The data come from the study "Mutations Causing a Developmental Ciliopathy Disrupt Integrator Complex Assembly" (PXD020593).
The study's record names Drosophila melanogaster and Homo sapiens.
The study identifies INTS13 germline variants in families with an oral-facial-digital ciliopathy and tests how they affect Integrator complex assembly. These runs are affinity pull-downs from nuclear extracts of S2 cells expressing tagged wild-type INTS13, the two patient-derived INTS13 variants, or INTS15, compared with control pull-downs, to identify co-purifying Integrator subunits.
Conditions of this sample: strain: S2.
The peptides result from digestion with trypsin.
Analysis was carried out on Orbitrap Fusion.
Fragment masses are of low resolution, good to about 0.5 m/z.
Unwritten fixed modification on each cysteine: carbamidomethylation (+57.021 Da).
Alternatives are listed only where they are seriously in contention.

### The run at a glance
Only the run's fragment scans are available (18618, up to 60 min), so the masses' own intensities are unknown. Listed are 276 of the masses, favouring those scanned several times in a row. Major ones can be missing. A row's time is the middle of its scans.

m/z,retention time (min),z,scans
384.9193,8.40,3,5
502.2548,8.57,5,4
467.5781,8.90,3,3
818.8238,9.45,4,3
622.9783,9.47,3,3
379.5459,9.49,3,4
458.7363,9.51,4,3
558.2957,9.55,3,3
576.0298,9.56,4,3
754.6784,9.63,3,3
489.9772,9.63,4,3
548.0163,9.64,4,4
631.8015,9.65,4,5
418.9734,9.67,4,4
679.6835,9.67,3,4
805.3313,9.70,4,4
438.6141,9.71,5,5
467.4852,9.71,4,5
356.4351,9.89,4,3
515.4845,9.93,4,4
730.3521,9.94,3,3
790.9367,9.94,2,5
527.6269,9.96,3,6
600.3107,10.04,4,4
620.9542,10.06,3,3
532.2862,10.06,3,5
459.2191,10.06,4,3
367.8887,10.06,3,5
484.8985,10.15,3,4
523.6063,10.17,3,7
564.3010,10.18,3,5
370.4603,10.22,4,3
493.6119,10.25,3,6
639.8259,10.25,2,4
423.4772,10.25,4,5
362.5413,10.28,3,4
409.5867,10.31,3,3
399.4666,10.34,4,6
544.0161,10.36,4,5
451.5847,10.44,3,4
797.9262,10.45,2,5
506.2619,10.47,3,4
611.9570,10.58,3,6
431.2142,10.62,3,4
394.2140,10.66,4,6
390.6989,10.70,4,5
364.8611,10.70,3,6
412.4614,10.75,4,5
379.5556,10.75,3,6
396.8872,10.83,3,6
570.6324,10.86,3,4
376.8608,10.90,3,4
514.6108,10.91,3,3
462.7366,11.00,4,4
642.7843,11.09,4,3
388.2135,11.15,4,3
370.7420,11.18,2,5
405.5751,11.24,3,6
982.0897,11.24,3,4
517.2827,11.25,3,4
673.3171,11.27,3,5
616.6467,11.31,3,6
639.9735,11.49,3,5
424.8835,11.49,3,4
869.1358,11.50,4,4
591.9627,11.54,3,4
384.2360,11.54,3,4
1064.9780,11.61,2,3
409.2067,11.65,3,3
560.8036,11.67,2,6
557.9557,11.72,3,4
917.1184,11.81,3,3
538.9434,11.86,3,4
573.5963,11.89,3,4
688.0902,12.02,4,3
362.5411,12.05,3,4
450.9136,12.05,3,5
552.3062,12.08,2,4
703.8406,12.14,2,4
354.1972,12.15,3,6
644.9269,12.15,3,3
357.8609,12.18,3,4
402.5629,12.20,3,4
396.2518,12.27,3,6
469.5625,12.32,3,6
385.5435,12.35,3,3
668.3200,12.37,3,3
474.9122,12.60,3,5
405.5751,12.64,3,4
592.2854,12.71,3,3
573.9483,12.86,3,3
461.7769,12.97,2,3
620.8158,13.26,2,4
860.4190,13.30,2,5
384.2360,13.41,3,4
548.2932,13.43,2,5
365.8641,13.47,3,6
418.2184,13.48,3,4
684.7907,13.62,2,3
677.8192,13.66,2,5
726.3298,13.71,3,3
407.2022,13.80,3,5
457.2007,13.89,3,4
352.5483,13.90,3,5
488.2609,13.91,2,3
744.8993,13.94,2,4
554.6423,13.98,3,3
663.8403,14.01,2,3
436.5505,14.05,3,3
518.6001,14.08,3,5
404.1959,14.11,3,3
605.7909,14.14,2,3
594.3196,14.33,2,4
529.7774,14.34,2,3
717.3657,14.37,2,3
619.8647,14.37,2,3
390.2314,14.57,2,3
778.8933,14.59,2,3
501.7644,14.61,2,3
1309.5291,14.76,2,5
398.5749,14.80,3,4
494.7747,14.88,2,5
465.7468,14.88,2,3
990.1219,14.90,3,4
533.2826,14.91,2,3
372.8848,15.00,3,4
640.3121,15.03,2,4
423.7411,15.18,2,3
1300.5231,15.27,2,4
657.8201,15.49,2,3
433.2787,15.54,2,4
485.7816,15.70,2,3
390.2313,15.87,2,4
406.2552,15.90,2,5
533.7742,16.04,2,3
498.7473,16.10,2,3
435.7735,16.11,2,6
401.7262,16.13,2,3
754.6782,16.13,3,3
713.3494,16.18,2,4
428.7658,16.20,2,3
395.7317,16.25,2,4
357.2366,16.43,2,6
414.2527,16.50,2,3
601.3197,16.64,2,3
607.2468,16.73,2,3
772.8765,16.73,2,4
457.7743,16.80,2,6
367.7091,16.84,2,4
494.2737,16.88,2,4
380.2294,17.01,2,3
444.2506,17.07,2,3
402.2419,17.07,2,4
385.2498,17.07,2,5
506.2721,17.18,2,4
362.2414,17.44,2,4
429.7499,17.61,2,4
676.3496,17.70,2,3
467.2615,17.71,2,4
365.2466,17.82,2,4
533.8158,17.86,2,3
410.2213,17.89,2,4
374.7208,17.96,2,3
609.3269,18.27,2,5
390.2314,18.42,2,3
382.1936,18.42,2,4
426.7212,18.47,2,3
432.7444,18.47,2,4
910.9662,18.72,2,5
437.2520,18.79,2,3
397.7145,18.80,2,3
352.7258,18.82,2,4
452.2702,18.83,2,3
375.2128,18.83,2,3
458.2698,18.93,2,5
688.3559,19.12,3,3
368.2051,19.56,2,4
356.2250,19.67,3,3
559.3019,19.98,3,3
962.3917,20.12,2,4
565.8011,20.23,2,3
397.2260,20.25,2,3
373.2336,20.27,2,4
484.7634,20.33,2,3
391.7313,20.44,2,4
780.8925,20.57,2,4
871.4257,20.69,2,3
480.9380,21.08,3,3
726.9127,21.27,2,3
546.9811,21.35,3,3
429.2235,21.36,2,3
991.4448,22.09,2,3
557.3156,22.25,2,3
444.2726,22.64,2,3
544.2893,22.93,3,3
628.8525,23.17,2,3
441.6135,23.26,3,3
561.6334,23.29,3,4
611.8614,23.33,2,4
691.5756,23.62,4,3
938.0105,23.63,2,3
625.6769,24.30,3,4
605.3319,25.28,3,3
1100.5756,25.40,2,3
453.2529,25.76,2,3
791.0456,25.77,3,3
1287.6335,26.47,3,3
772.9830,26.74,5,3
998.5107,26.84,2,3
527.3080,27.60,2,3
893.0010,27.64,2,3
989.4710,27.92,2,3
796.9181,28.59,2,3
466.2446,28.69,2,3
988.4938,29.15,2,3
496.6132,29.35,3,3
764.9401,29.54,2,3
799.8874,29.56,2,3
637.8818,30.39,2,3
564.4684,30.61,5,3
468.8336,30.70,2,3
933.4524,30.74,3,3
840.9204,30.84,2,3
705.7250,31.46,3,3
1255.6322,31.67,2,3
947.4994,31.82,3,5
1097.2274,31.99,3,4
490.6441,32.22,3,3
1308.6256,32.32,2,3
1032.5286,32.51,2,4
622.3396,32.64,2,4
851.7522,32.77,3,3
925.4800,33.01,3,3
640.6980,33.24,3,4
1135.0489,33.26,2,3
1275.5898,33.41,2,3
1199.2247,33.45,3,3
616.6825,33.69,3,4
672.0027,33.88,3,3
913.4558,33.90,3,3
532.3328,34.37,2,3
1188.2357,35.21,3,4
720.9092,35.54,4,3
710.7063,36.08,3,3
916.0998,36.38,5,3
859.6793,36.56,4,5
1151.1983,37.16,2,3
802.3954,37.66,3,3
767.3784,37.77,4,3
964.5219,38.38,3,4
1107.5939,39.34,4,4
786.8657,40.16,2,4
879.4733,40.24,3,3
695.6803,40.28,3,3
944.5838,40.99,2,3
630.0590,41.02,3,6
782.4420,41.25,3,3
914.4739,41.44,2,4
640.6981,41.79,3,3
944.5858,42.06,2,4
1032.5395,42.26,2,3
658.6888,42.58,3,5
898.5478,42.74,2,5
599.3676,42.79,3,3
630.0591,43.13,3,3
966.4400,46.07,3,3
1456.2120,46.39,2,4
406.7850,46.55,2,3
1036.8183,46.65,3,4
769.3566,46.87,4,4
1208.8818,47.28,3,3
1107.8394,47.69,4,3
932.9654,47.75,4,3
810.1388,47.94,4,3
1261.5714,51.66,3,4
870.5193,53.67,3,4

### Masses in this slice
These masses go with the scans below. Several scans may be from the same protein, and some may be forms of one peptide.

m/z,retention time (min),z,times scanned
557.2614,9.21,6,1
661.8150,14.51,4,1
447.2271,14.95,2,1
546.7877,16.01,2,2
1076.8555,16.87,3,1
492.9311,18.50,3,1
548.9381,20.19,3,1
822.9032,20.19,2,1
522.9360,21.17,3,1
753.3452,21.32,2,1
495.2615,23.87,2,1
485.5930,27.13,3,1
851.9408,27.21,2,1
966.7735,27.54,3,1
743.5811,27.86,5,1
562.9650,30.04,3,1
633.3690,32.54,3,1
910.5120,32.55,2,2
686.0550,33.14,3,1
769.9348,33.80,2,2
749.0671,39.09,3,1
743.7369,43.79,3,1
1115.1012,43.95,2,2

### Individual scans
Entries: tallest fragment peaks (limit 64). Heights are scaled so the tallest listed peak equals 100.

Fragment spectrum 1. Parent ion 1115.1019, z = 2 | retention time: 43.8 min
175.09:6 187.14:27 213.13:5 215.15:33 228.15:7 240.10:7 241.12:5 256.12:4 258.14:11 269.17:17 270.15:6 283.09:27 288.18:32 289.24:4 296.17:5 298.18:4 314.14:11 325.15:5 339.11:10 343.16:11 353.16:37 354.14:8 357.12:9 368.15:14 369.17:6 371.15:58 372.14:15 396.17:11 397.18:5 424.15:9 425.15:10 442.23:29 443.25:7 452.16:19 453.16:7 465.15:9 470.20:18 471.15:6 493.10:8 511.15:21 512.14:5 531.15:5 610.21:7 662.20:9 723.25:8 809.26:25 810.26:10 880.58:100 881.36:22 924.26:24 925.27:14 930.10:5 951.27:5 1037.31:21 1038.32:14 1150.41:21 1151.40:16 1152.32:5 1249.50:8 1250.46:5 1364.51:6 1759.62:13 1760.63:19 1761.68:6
Likeliest peptide: TLVGVPGQLDVLLDFMQDLR - 0.99
From: Integrator complex subunit 7 (defl, Q9VT41)
Fragment annotation:
175.09 y_1+
187.14 a_2+
215.15 b_2+
288.18 y_2+
296.17 b_3-H2O+
314.14 b_3+
343.16 a_4+
353.16 b_4-H2O+
354.14 b_4-H2O+ isotope
371.15 b_4+
372.14 b_4+ isotope
442.23 a_5+
452.16 b_5-H2O+
453.16 b_5-H2O+ isotope
470.20 b_5+
471.15 b_5+ isotope
531.15 y_4+
662.20 y_5+
809.26 y_6+
810.26 y_6+ isotope
880.58 y_15++
924.26 y_7+
925.27 y_7+ isotope
930.10 y_16++
1037.31 y_8+
1038.32 y_8+ isotope
1150.41 y_9+
1151.40 y_9+ isotope
1249.50 y_10+
1250.46 y_10+ isotope
1364.51 y_11+
1759.62 y_15+

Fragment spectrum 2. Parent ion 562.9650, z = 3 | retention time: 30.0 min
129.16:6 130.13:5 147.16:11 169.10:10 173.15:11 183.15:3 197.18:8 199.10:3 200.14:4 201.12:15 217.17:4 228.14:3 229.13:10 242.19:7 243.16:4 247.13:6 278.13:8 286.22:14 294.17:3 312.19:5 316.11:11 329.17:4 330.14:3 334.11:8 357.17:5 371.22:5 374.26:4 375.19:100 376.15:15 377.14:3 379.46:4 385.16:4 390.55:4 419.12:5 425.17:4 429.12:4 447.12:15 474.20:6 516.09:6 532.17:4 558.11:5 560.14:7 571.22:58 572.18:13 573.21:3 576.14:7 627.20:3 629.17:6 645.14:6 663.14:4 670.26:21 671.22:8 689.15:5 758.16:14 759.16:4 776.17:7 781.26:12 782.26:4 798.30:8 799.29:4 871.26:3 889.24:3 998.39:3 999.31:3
Likeliest peptide: ISDMIESLQVPVPMK - 0.99
From: Integrator complex subunit 7 (defl, Q9VT41)
Fragment annotation:
147.16 y_1+
173.15 a_2+
183.15 b_2-H2O+
201.12 b_2+
278.13 y_2+
286.22 y_5++
316.11 b_3+
357.17 y_3-H2O+
375.19 y_3+
376.15 y_3+ isotope
429.12 b_4-H2O+
447.12 b_4+
474.20 y_4+
560.14 b_5+
571.22 y_5+
572.18 y_5+ isotope
670.26 y_6+
689.15 b_6+
758.16 b_7-H2O+
759.16 b_7-H2O+ isotope
776.17 b_7+
798.30 y_7+
799.29 y_7+ isotope
889.24 b_8+
998.39 y_9+

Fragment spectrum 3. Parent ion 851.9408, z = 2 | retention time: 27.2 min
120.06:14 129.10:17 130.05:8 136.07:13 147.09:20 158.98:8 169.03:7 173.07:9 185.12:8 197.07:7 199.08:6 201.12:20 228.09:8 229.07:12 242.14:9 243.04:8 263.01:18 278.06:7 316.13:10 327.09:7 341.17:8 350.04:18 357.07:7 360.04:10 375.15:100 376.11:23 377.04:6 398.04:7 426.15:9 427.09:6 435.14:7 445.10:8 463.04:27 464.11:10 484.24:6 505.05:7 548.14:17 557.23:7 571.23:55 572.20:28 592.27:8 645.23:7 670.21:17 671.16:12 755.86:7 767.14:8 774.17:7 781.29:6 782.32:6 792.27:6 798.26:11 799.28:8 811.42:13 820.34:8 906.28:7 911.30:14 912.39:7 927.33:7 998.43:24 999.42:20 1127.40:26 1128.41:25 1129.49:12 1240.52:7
Relative to scan 2, this peptide measures about 15.99 Da heavier. Shared peaks include scan 2's b_3+, y_1+, y_2+, y_3+, y_5+, y_6+, y_7+ and y_9+. Shifted by that mass: that scan's b_4+ to 463.04, b_7+ to 792.27.
Likeliest peptide: ISDM[+15.9949]IESLQVPVPMK - 0.99
From: Integrator complex subunit 7 (defl, Q9VT41)
Fragment annotation:
129.10 y_1-H2O+
147.09 y_1+
173.07 a_2+
201.12 b_2+
278.06 y_2+
316.13 b_3+
357.07 y_3-H2O+
375.15 y_3+
376.11 y_3+ isotope
435.14 a_4+
445.10 b_4-H2O+
463.04 b_4+
464.11 b_4+ isotope
548.14 a_5+
571.23 y_5+
572.20 y_5+ isotope
670.21 y_6+
774.17 b_7-H2O+
781.29 y_7-NH3+
792.27 b_7+
798.26 y_7+
911.30 y_8+
912.39 y_8+ isotope
998.43 y_9+
1127.40 y_10+
1240.52 y_11+

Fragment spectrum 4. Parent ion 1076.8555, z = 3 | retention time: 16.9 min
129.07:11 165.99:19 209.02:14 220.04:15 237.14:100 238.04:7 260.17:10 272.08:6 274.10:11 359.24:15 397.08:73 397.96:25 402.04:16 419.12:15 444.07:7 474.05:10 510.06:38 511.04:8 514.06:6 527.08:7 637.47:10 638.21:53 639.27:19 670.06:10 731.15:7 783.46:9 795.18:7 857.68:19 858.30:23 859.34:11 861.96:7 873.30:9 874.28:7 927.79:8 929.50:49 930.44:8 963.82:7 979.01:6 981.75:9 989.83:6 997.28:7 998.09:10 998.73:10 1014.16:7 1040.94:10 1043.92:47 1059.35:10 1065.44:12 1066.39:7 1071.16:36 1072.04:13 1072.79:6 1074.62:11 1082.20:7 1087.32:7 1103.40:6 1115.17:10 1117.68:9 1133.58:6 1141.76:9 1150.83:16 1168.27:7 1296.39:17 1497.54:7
Likeliest peptide: VHCIQPCADSVKDETISSNSAPTKEDVLK - 0.99
From: Integrator complex subunit 9 (IntS9, Q95TS5)
Fragment annotation:
129.07 y_1-H2O+
209.02 a_2+
220.04 b_2-NH3+
237.14 b_2+
260.17 y_2+
359.24 y_3+
397.08 b_3+
397.96 b_3+ isotope
510.06 b_4+
511.04 b_4+ isotope
638.21 b_5+
639.27 b_5+ isotope
861.96 b_15-H2O++
927.79 b_16++
929.50 y_8+
930.44 y_8+ isotope
981.75 y_18++
998.09 y_27+++
1043.92 y_28+++
1074.62 y_20++
1115.17 b_20++
1150.83 b_21++
1296.39 y_24++

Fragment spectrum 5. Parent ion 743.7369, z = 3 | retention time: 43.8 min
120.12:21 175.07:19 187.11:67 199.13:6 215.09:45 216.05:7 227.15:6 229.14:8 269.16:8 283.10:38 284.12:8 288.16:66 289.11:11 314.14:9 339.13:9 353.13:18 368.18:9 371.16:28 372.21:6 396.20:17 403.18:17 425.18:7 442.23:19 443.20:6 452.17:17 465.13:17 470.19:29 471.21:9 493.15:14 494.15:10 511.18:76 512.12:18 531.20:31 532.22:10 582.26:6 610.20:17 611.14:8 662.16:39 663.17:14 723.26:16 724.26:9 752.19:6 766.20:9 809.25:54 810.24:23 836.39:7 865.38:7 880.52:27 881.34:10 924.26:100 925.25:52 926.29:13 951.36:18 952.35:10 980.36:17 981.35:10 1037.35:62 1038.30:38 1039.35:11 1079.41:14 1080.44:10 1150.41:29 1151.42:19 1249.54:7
The same neutral mass as scan 1, in a different charge state and at about the same time. Shared peaks include that scan's y_4+, y_5+, y_6+, y_7+, y_8+, y_9+, y_10+ and y_15++.
Likeliest peptide: TLVGVPGQLDVLLDFMQDLR - 0.99
From: Integrator complex subunit 7 (defl, Q9VT41)
Fragment annotation:
120.12 imm(F)
175.07 y_1+
187.11 a_2+
215.09 b_2+
288.16 y_2+
314.14 b_3+
353.13 b_4-H2O+
371.16 b_4+
372.21 b_4+ isotope
403.18 y_3+
442.23 a_5+
452.17 b_5-H2O+
470.19 b_5+
471.21 b_5+ isotope
531.20 y_4+
532.22 y_4+ isotope
662.16 y_5+
663.17 y_5+ isotope
752.19 b_8+
809.25 y_6+
810.24 y_6+ isotope
865.38 b_9+
880.52 y_15++
924.26 y_7+
925.25 y_7+ isotope
980.36 b_10+
981.35 b_10+ isotope
1037.35 y_8+
1038.30 y_8+ isotope
1079.41 b_11+
1080.44 b_11+ isotope
1150.41 y_9+
1151.42 y_9+ isotope
1249.54 y_10+

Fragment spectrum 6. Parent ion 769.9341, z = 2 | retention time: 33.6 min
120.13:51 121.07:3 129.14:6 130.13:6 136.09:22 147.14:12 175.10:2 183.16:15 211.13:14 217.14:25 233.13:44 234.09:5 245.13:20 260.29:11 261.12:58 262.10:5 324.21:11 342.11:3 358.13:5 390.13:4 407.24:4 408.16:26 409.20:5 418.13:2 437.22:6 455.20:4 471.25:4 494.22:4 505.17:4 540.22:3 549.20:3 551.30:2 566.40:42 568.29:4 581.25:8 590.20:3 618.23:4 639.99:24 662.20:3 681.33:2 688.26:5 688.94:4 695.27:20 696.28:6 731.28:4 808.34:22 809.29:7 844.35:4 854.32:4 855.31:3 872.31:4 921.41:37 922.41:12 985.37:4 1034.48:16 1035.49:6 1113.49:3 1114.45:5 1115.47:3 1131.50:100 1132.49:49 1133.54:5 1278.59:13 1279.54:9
Likeliest peptide: YPFPILINSSFIK - 0.99
From: Integrator complex subunit 7 (defl, Q9VT41)
Fragment annotation:
120.13 imm(F)
147.14 y_1+
233.13 a_2+
261.12 b_2+
407.24 y_3+
408.16 b_3+
409.20 b_3+ isotope
494.22 y_4+
505.17 b_4+
566.40 y_10++
581.25 y_5+
590.20 a_5+
618.23 b_5+
639.99 y_11++
688.26 y_12++
695.27 y_6+
696.28 y_6+ isotope
731.28 b_6+
808.34 y_7+
809.29 y_7+ isotope
844.35 b_7+
921.41 y_8+
922.41 y_8+ isotope
1034.48 y_9+
1035.49 y_9+ isotope
1113.49 y_10-H2O+
1131.50 y_10+
1278.59 y_11+

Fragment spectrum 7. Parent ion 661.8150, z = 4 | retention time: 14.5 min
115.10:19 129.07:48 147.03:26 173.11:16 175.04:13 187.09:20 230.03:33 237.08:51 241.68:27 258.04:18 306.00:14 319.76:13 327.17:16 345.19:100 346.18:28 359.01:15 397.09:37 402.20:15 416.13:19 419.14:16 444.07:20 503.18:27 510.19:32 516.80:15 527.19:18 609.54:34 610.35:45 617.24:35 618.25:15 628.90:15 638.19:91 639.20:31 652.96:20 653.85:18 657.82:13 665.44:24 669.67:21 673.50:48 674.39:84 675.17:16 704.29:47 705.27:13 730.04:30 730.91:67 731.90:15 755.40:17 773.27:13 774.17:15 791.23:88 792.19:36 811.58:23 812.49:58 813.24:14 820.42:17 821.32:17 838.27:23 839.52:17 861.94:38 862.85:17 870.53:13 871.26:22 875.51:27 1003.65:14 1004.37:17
Compared with scan 4, this peptide measures about 584.31 Da lighter. Shared peaks include scan 4's b_2+, b_3+, b_4+ and b_5+. Shifted by that mass, divided by the ion's charge: that scan's y_8+ to 345.19 (y_3+ here), y_24++ to 1004.37 (y_19++ here).
Likeliest peptide: VHCIQPCADSVKDETISSNSAPTK - 0.99
From: Integrator complex subunit 9 (IntS9, Q95TS5)
Fragment annotation:
129.07 y_1-H2O+
147.03 y_1+
173.11 y_3++
237.08 b_2+
319.76 b_5++
327.17 y_3-H2O+
345.19 y_3+
397.09 b_3+
416.13 y_4+
503.18 y_5+
510.19 b_4+
617.24 y_6+
618.25 y_6+ isotope
638.19 b_5+
639.20 b_5+ isotope
704.29 y_7+
705.27 y_7+ isotope
791.23 y_8+
792.19 y_8+ isotope
820.42 b_14++
861.94 b_15-H2O++
875.51 y_17++
1004.37 y_19++

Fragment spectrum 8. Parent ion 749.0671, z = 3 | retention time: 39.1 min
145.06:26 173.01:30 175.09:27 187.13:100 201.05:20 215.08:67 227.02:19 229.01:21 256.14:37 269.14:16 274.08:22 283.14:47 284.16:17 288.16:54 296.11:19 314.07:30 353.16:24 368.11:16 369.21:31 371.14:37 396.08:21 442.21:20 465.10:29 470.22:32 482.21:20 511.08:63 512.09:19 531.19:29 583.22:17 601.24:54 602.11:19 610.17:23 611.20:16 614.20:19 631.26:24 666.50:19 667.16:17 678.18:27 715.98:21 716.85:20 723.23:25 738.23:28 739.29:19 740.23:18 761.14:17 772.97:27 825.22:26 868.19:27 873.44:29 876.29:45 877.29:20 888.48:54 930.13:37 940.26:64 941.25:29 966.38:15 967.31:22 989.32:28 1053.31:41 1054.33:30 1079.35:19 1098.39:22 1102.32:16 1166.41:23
Relative to scan 1, the neutral mass is about 15.99 Da heavier. Recurring here: scan 1's b_2+, b_3+, b_4+, b_5+, y_1+, y_2+ and y_4+. Shifted by that mass: scan 1's y_5+ to 678.18, y_6+ to 825.22, y_7+ to 940.26, y_8+ to 1053.31, y_9+ to 1166.41.
Likeliest peptide: TLVGVPGQLDVLLDFM[+15.9949]QDLR - 0.99
From: Integrator complex subunit 7 (defl, Q9VT41)
Fragment annotation:
175.09 y_1+
187.13 a_2+
215.08 b_2+
288.16 y_2+
296.11 b_3-H2O+
314.07 b_3+
353.16 b_4-H2O+
371.14 b_4+
442.21 a_5+
470.22 b_5+
531.19 y_4+
678.18 y_5+
825.22 y_6+
888.48 y_15++
940.26 y_7+
941.25 y_7+ isotope
966.38 y_17++
1053.31 y_8+
1054.33 y_8+ isotope
1166.41 y_9+

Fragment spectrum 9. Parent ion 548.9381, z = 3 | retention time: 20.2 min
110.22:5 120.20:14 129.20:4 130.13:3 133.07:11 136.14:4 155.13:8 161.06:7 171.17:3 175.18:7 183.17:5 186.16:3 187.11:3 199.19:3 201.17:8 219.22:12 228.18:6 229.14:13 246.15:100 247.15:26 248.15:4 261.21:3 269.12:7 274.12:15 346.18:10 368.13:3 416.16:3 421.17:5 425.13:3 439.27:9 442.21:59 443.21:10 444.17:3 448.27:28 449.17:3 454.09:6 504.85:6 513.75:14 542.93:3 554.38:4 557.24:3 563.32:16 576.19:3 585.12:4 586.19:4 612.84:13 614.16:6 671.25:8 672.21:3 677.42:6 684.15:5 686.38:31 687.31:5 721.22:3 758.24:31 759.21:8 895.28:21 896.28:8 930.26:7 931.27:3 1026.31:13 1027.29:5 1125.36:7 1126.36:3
Likeliest peptide: CIFVVMHSNDPVAR - 0.99
From: Integrator complex subunit 7 (defl, Q9VT41)
Fragment annotation:
120.20 imm(F)
133.07 a_1+
175.18 y_1+
229.14 y_2-NH3+
246.15 y_2+
274.12 b_2+
421.17 b_3+
425.13 y_4-NH3+
439.27 y_8-H2O++
442.21 y_4+
443.21 y_4+ isotope
448.27 y_8++
513.75 y_9++
557.24 y_5+
563.32 y_10++
612.84 y_11++
671.25 y_6+
672.21 y_6+ isotope
686.38 y_12++
758.24 y_7+
759.21 y_7+ isotope
895.28 y_8+
896.28 y_8+ isotope
1026.31 y_9+
1027.29 y_9+ isotope
1125.36 y_10+
1126.36 y_10+ isotope

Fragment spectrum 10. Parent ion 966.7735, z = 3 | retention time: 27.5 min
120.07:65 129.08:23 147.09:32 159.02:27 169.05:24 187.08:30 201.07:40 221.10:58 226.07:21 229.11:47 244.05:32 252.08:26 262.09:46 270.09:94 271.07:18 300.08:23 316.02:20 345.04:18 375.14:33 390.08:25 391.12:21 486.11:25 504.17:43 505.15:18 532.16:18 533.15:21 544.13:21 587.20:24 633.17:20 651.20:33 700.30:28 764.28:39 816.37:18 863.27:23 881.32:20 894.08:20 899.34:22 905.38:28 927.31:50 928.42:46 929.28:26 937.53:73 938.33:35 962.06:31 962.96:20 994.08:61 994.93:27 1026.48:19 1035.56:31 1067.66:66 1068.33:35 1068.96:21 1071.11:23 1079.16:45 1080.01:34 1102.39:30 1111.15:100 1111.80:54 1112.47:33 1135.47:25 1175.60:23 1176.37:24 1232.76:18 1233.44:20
Likeliest peptide: VSTFNESFLNENEHDSNAVLM[+15.9949]ELDK - 0.99
From: Integrator complex subunit 7 (defl, Q9VT41)
Fragment annotation:
120.07 imm(F)
129.08 y_1-H2O+
147.09 y_1+
159.02 a_2+
169.05 b_2-H2O+
187.08 b_2+
262.09 y_2+
270.09 b_3-H2O+
375.14 y_3+
486.11 y_4-H2O+
504.17 y_4+
505.15 y_4+ isotope
532.16 b_5-NH3+
587.20 y_15+++
633.17 y_5-H2O+
651.20 y_5+
764.28 y_6+
863.27 y_7+
937.53 y_16++
994.08 y_17++
1067.66 y_18++
1068.33 b_19++
1111.15 y_19++
1135.47 y_10+
1175.60 y_20++
1232.76 y_21++
1233.44 y_11-NH3+

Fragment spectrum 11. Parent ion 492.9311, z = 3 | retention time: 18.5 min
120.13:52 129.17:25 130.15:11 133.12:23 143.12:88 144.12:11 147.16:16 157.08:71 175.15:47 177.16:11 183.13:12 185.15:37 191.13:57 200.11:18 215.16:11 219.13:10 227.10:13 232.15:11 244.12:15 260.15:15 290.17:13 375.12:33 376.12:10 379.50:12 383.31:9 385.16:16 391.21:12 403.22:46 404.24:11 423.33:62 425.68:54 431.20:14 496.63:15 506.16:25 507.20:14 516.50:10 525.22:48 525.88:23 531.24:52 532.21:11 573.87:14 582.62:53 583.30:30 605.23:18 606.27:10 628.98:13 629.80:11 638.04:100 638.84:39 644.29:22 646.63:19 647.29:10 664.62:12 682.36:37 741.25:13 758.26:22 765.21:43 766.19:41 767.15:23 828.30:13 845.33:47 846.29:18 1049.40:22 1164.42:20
Likeliest peptide: LAQDGFSNIKLDR - 0.99
From: Integrator complex subunit 9 (IntS9, Q95TS5)
Fragment annotation:
120.13 imm(F)
157.08 a_2+ or y_1-H2O+
175.15 y_1+
185.15 b_2+
290.17 y_2+
403.22 y_3+
404.24 y_3+ isotope
423.33 y_7++
496.63 y_8++
525.22 y_9++
531.24 y_4+
532.21 y_4+ isotope
573.87 y_10-H2O++
582.62 y_10++
644.29 y_5+
647.29 y_11++
682.36 y_12++
845.33 y_7+
846.29 y_7+ isotope

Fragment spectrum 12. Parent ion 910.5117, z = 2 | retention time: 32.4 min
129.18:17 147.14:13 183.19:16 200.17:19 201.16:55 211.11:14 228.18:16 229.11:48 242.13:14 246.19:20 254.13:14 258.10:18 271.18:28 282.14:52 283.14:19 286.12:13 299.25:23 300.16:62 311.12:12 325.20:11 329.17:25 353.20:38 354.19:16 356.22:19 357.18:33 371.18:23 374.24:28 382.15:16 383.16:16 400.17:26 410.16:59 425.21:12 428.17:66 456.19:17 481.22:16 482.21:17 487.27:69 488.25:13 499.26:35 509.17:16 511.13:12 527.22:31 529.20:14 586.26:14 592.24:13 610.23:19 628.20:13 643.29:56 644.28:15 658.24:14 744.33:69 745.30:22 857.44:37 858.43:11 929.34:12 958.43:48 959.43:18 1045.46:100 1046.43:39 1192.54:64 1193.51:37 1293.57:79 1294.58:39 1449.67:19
Likeliest peptide: EVAAGVTFSTLTGVLQVK - 0.99
From: Integrator complex subunit 9 (IntS9, Q95TS5)
Fragment annotation:
147.14 y_1+
201.16 a_2+
211.11 b_2-H2O+
228.18 y_2-H2O+
229.11 b_2+
246.19 y_2+
282.14 b_3-H2O+
300.16 b_3+
353.20 b_4-H2O+
356.22 y_3-H2O+
371.18 b_4+
374.24 y_3+
400.17 a_5+
410.16 b_5-H2O+
428.17 b_5+
487.27 y_4+
488.25 y_4+ isotope
499.26 a_6+
509.17 b_6-H2O+
527.22 b_6+
586.26 y_5+
610.23 b_7-H2O+
628.20 b_7+
643.29 y_6+
644.28 y_6+ isotope
744.33 y_7+
745.30 y_7+ isotope
857.44 y_8+
858.43 y_8+ isotope
958.43 y_9+
959.43 y_9+ isotope
1045.46 y_10+
1046.43 y_10+ isotope
1192.54 y_11+
1193.51 y_11+ isotope
1293.57 y_12+
1294.58 y_12+ isotope
1449.67 y_14+

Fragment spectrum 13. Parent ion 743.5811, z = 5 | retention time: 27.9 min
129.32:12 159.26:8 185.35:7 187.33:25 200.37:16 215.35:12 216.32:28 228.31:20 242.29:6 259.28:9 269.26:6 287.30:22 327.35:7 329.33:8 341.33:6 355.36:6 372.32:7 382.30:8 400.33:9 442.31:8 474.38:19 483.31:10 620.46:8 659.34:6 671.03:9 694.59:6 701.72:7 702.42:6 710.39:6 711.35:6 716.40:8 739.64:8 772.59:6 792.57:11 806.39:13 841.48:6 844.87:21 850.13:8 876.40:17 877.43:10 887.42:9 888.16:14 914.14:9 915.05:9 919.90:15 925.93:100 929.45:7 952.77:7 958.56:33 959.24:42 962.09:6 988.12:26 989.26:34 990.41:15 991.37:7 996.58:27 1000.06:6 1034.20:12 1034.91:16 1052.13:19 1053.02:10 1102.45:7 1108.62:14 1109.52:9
Likeliest peptide: TGGALTLNLVNEDTVIKFEDNETHIICGGKPTTR - 0.99
From: Integrator complex subunit 9 (IntS9, Q95TS5)
Fragment annotation:
159.26 b_2+
216.32 b_3+
259.28 y_2-NH3+ or a_4+
269.26 b_4-H2O+
287.30 b_4+
372.32 a_5+
382.30 b_5-H2O+
400.33 b_5+
474.38 y_4+
483.31 b_6-H2O+
620.46 y_11++
671.03 y_12++
710.39 b_8-H2O+
716.40 y_7+
739.64 y_19+++
772.59 y_20+++
792.57 y_14++
841.48 b_9+
844.87 y_22+++
850.13 y_15++
876.40 y_8+
877.43 y_8+ isotope
925.93 y_24+++
958.56 y_25+++
988.12 y_17++
989.26 y_9+
990.41 y_9+ isotope
996.58 y_26+++
1052.13 y_18++
1108.62 y_19++

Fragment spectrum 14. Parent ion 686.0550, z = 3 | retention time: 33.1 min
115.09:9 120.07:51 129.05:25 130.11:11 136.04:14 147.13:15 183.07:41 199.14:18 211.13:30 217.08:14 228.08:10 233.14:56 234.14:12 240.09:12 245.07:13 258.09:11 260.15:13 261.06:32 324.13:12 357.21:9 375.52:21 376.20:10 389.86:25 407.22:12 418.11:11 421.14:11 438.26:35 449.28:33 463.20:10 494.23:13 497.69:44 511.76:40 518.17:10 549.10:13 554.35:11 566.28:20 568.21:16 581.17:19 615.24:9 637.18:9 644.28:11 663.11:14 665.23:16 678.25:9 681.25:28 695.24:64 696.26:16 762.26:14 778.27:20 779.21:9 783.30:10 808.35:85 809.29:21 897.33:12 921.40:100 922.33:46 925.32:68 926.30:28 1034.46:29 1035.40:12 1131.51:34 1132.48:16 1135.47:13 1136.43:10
Relative to scan 6, the neutral mass is about 517.29 Da heavier. Shared peaks include scan 6's y_4+, y_5+, y_6+, y_7+, y_8+, y_9+, y_10+ and y_10++. Moved by the same mass: scan 6's b_2+ to 778.27 (b_6+ here), b_3+ to 925.32 (b_7+ here), b_5+ to 1135.47 (b_9+ here).
Likeliest peptide: LFEKYPFPILINSSFIK - 0.99
From: Integrator complex subunit 7 (defl, Q9VT41)
Fragment annotation:
120.07 imm(F)
136.04 imm(Y)
233.14 a_2+
260.15 y_2+
261.06 b_2+
389.86 b_6++
407.22 y_3+
463.20 b_7++
494.23 y_4+
511.76 b_8++
518.17 b_4+
566.28 y_10++
568.21 b_9++
581.17 y_5+
678.25 y_6-NH3+
681.25 b_5+ or b_11++
695.24 y_6+
696.26 y_6+ isotope
778.27 b_6+
779.21 b_6+ isotope
808.35 y_7+
809.29 y_7+ isotope
897.33 a_7+
921.40 y_8+
922.33 y_8+ isotope
925.32 b_7+
926.30 b_7+ isotope
1034.46 y_9+
1035.40 y_9+ isotope
1131.51 y_10+
1132.48 y_10+ isotope
1135.47 b_9+
1136.43 b_9+ isotope

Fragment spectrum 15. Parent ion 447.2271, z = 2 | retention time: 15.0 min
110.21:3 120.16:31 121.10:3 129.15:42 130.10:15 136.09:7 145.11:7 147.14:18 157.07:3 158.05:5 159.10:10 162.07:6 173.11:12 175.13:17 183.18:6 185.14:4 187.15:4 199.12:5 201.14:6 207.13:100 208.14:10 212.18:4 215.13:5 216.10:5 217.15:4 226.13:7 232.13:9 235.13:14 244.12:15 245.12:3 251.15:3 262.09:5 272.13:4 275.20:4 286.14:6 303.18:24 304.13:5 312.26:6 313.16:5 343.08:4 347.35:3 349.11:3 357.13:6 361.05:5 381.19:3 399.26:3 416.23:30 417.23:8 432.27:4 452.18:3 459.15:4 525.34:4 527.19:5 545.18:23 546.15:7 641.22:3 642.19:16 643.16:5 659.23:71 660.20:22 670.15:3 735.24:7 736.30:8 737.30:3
Likeliest peptide: SFNELAGR - 0.99
From: Integrator complex subunit 7 (defl, Q9VT41)
Fragment annotation:
120.16 imm(F)
157.07 y_1-H2O+
158.05 y_1-NH3+
175.13 y_1+
207.13 a_2+
215.13 y_2-NH3+
232.13 y_2+
235.13 b_2+
286.14 y_3-NH3+
303.18 y_3+
349.11 b_3+
399.26 y_4-NH3+
416.23 y_4+
417.23 y_4+ isotope
545.18 y_5+
546.15 y_5+ isotope
659.23 y_6+
660.20 y_6+ isotope

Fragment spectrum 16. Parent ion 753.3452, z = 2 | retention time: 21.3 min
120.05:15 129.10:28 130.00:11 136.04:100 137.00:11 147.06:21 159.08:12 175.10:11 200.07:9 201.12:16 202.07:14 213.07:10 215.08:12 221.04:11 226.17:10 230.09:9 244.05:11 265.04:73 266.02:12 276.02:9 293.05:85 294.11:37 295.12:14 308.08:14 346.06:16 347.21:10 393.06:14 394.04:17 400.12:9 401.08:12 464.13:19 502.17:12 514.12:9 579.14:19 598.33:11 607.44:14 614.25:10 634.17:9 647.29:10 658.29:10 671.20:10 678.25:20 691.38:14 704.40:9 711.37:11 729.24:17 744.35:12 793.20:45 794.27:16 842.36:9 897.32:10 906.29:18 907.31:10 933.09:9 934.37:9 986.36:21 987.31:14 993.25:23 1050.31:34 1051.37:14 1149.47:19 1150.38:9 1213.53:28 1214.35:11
Likeliest peptide: YEYGSIDVDAVM[+15.9949]K - 0.99
From: Integrator complex subunit 9 (IntS9, Q95TS5)
Fragment annotation:
147.06 y_1+
265.04 a_2+
276.02 y_2-H2O+
293.05 b_2+
393.06 y_3+
464.13 y_4+
579.14 y_5+
607.44 y_11++
678.25 y_6+
744.35 prec-H2O++
793.20 y_7+
794.27 y_7+ isotope
906.29 y_8+
907.31 y_8+ isotope
993.25 y_9+
1050.31 y_10+
1051.37 y_10+ isotope
1213.53 y_11+
1214.35 y_11+ isotope

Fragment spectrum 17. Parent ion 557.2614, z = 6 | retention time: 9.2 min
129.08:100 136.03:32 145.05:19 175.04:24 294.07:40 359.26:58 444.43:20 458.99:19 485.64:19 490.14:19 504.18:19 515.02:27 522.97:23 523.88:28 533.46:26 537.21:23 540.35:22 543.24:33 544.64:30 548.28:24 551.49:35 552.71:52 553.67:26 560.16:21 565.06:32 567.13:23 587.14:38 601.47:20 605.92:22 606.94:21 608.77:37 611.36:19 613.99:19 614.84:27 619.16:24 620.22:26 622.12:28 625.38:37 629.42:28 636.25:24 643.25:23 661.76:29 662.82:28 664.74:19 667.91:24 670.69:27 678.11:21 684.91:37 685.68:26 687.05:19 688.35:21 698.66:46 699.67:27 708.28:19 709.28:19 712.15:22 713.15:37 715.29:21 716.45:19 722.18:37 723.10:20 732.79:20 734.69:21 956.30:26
Likeliest peptide: not identified

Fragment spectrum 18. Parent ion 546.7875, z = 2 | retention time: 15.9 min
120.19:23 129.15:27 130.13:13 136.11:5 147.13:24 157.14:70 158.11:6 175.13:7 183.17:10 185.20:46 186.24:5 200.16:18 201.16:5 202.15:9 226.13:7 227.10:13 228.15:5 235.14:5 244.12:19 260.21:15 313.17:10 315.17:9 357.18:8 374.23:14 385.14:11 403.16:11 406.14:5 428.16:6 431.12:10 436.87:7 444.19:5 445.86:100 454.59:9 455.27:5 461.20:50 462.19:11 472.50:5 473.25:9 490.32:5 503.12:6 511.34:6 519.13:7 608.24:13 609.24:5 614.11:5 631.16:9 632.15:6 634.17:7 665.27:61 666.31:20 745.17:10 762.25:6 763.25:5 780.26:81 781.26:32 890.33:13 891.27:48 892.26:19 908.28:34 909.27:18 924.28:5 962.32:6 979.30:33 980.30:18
Compared with scan 11, this peptide measures about 384.21 Da lighter. The peaks in common include that scan's b_2+. Moved by the same mass, divided by the ion's charge: that scan's y_4+ to 147.13 (y_1+ here), y_5+ to 260.21 (y_2+ here), y_7+ to 461.20 (y_4+ here), y_12++ to 490.32 (y_9++ here).
Likeliest peptide: LAQDGFSNIK - 0.99
From: Integrator complex subunit 9 (IntS9, Q95TS5)
Fragment annotation:
120.19 imm(F)
129.15 y_1-H2O+
147.13 y_1+
157.14 a_2+
185.20 b_2+
260.21 y_2+
313.17 b_3+
357.18 y_3-NH3+
374.23 y_3+
428.16 b_4+
444.19 y_4-NH3+
454.59 y_8++
461.20 y_4+
462.19 y_4+ isotope
490.32 y_9++
608.24 y_5+
609.24 y_5+ isotope
614.11 b_6-H2O+
665.27 y_6+
666.31 y_6+ isotope
762.25 y_7-H2O+
780.26 y_7+
781.26 y_7+ isotope
890.33 y_8-H2O+
908.28 y_8+
909.27 y_8+ isotope
962.32 y_9-NH3+
979.30 y_9+
980.30 y_9+ isotope

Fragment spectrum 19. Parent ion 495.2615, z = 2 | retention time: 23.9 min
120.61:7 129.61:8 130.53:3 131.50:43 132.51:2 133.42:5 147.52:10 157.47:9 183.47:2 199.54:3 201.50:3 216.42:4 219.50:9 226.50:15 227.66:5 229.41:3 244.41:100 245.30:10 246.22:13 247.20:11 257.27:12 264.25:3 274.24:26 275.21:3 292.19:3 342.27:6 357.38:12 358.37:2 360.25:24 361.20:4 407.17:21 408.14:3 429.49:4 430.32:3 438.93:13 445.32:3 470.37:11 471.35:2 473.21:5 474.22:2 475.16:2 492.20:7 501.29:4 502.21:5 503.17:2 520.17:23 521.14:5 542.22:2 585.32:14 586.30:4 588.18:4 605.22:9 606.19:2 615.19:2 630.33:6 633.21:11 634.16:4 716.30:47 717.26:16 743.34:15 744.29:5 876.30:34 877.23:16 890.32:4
Likeliest peptide: LCMDLLPK - 0.99
From: Integrator complex subunit 7 (defl, Q9VT41)
Fragment annotation:
244.41 y_2+
246.22 a_2+
274.24 b_2+
357.38 y_3+
358.37 y_3+ isotope
438.93 y_7++
470.37 y_4+
471.35 y_4+ isotope
492.20 a_4+
502.21 b_4-H2O+
503.17 b_4-H2O+ isotope
520.17 b_4+
521.14 b_4+ isotope
585.32 y_5+
586.30 y_5+ isotope
615.19 b_5-H2O+
633.21 b_5+
634.16 b_5+ isotope
716.30 y_6+
717.26 y_6+ isotope
876.30 y_7+
877.23 y_7+ isotope

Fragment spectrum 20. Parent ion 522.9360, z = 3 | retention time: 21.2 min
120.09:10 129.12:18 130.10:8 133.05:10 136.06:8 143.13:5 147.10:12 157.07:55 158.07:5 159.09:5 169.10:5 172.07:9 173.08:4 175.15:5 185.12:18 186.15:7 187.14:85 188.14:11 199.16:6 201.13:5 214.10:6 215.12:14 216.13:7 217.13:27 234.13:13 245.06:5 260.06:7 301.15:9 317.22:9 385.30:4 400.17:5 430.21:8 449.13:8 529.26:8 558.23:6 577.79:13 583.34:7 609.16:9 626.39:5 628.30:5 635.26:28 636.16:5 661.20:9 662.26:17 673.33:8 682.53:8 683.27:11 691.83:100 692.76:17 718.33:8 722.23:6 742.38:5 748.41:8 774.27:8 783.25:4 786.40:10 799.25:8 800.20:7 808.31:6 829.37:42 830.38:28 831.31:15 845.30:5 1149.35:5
Likeliest peptide: ALIDRFELCTNSK - 0.99
From: Integrator complex subunit 7 (defl, Q9VT41)
Fragment annotation:
120.09 imm(F)
129.12 y_1-H2O+
147.10 y_1+
157.07 a_2+
185.12 b_2+
217.13 y_2-NH3+
234.13 y_2+
449.13 y_4+
577.79 y_9++
609.16 y_5+
635.26 y_10++
683.27 y_11-NH3++ or y_11-H2O++
691.83 y_11++
722.23 y_6+
748.41 y_12++
845.30 b_7+

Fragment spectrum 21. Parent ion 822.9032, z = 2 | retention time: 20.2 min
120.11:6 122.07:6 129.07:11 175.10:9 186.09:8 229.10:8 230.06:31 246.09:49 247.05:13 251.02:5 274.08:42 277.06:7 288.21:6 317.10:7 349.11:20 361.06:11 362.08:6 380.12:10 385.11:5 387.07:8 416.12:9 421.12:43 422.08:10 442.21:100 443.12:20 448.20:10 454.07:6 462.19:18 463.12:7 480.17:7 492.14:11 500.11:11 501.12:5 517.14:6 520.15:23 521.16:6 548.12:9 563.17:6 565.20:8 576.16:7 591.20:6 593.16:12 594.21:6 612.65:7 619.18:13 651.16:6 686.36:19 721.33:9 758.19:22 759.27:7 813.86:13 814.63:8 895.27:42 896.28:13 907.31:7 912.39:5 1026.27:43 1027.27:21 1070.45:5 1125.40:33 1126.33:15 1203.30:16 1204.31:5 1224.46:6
Same neutral mass as scan 9, at another charge and at about the same time. Shared peaks include scan 9's y_7+, y_8+, y_8++, y_9+, y_10+, y_10++, y_11++ and y_12++.
Likeliest peptide: CIFVVMHSNDPVAR - 0.99
From: Integrator complex subunit 7 (defl, Q9VT41)
Fragment annotation:
120.11 imm(F)
175.10 y_1+
229.10 y_2-NH3+
246.09 y_2+ or a_2+
274.08 b_2+
421.12 b_3+
422.08 b_3+ isotope
442.21 y_4+
443.12 y_4+ isotope
448.20 y_8++
492.14 a_4+
520.15 b_4+
521.16 b_4+ isotope
563.17 y_10++
591.20 a_5+
612.65 y_11++
619.18 b_5+
686.36 y_12++
758.19 y_7+
759.27 y_7+ isotope
813.86 prec-H2O++
895.27 y_8+
896.28 y_8+ isotope
1026.27 y_9+
1027.27 y_9+ isotope
1070.45 b_9-H2O+
1125.40 y_10+
1126.33 y_10+ isotope
1203.30 b_10+
1204.31 b_10+ isotope
1224.46 y_11+

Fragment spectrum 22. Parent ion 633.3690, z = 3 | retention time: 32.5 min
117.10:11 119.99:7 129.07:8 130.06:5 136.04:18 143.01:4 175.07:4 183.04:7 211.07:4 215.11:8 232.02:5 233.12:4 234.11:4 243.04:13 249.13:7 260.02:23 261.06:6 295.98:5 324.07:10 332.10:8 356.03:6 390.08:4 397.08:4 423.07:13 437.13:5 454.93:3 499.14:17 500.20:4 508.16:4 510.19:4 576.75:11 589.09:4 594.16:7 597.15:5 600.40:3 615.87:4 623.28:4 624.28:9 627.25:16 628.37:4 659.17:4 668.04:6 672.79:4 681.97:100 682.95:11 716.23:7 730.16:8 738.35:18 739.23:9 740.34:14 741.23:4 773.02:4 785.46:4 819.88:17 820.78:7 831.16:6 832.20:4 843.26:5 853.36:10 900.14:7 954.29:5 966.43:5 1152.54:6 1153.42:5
Likeliest peptide: VCYLPIGELLLKPLNR - 0.99
From: FERM, ARHGEF and pleckstrin domain-containing protein 1 (Cdep, Q2M1E6)
Fragment annotation:
136.04 imm(Y)
175.07 y_1+
232.02 a_2+
260.02 b_2+
423.07 b_3+
499.14 y_4+
500.20 y_4+ isotope
508.16 a_4+
576.75 y_10++
624.28 y_11-H2O++
627.25 y_5+
628.37 y_5+ isotope
681.97 y_12++
738.35 y_13++
740.34 y_6+
741.23 y_6+ isotope
819.88 y_14++
853.36 y_7+
900.14 y_15++
966.43 y_8+
1152.54 y_10+
1153.42 y_10+ isotope

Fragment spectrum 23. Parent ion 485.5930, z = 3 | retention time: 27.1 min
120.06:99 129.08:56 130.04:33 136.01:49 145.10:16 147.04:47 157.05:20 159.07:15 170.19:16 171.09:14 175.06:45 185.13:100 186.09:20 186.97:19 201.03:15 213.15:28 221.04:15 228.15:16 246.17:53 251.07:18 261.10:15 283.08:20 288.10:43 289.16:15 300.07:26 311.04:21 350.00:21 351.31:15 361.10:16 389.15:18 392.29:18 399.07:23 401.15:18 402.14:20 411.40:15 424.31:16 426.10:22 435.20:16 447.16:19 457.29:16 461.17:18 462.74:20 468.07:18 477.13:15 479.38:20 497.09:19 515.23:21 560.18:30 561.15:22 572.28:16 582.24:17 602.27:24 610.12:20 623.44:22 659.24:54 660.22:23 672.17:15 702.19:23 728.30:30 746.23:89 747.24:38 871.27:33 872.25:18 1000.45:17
Likeliest peptide: LADYFVSGSNLLR - 0.99
From: Integrator complex subunit 7 (defl, Q9VT41)
Fragment annotation:
120.06 imm(F)
136.01 imm(Y)
157.05 a_2+ or y_1-H2O+
175.06 y_1+
185.13 b_2+
201.03 y_3++
288.10 y_2+
300.07 b_3+
399.07 b_7++
401.15 y_3+
515.23 y_4+
582.24 a_5+
602.27 y_5+
610.12 b_5+
659.24 y_6+
660.22 y_6+ isotope
746.23 y_7+
747.24 y_7+ isotope

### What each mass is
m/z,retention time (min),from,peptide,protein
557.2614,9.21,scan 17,unassigned,-
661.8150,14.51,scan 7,VHCIQPCADSVKDETISSNSAPTK,IntS9
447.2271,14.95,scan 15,SFNELAGR,defl
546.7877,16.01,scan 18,LAQDGFSNIK,IntS9
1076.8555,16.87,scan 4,VHCIQPCADSVKDETISSNSAPTKEDVLK,IntS9
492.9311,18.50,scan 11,LAQDGFSNIKLDR,IntS9
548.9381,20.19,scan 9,CIFVVMHSNDPVAR,defl
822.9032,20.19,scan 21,CIFVVMHSNDPVAR,defl
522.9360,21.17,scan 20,ALIDRFELCTNSK,defl
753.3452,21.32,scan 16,YEYGSIDVDAVM[+15.9949]K,IntS9
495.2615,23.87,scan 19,LCMDLLPK,defl
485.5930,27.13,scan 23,LADYFVSGSNLLR,defl
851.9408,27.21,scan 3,ISDM[+15.9949]IESLQVPVPMK,defl
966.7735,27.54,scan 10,VSTFNESFLNENEHDSNAVLM[+15.9949]ELDK,defl
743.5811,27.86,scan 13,TGGALTLNLVNEDTVIKFEDNETHIICGGKPTTR,IntS9
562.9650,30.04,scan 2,ISDMIESLQVPVPMK,defl
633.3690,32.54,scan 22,VCYLPIGELLLKPLNR,Cdep
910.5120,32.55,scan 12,EVAAGVTFSTLTGVLQVK,IntS9
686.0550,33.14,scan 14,LFEKYPFPILINSSFIK,defl
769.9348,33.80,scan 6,YPFPILINSSFIK,defl
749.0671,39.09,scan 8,TLVGVPGQLDVLLDFM[+15.9949]QDLR,defl
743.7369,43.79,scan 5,TLVGVPGQLDVLLDFMQDLR,defl
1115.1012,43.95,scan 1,TLVGVPGQLDVLLDFMQDLR,defl

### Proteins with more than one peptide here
- Scans 1, 2, 3, 5, 6, 8, 9, 10, 14, 15, 19, 20, 21 and 23: 10 peptides of Integrator complex subunit 7 (defl, Q9VT41). These scans cover residues 9-33, 53-82, 108-121, 182-196, 219-226, 247-266, 276-283 and 296-308 of its 1001 residues.
- Scans 4, 7, 11, 12, 13, 16 and 18: 7 peptides of Integrator complex subunit 9 (IntS9, Q95TS5). These scans cover residues 528-545, 548-576, 580-592 and 594-640 of its 654 residues.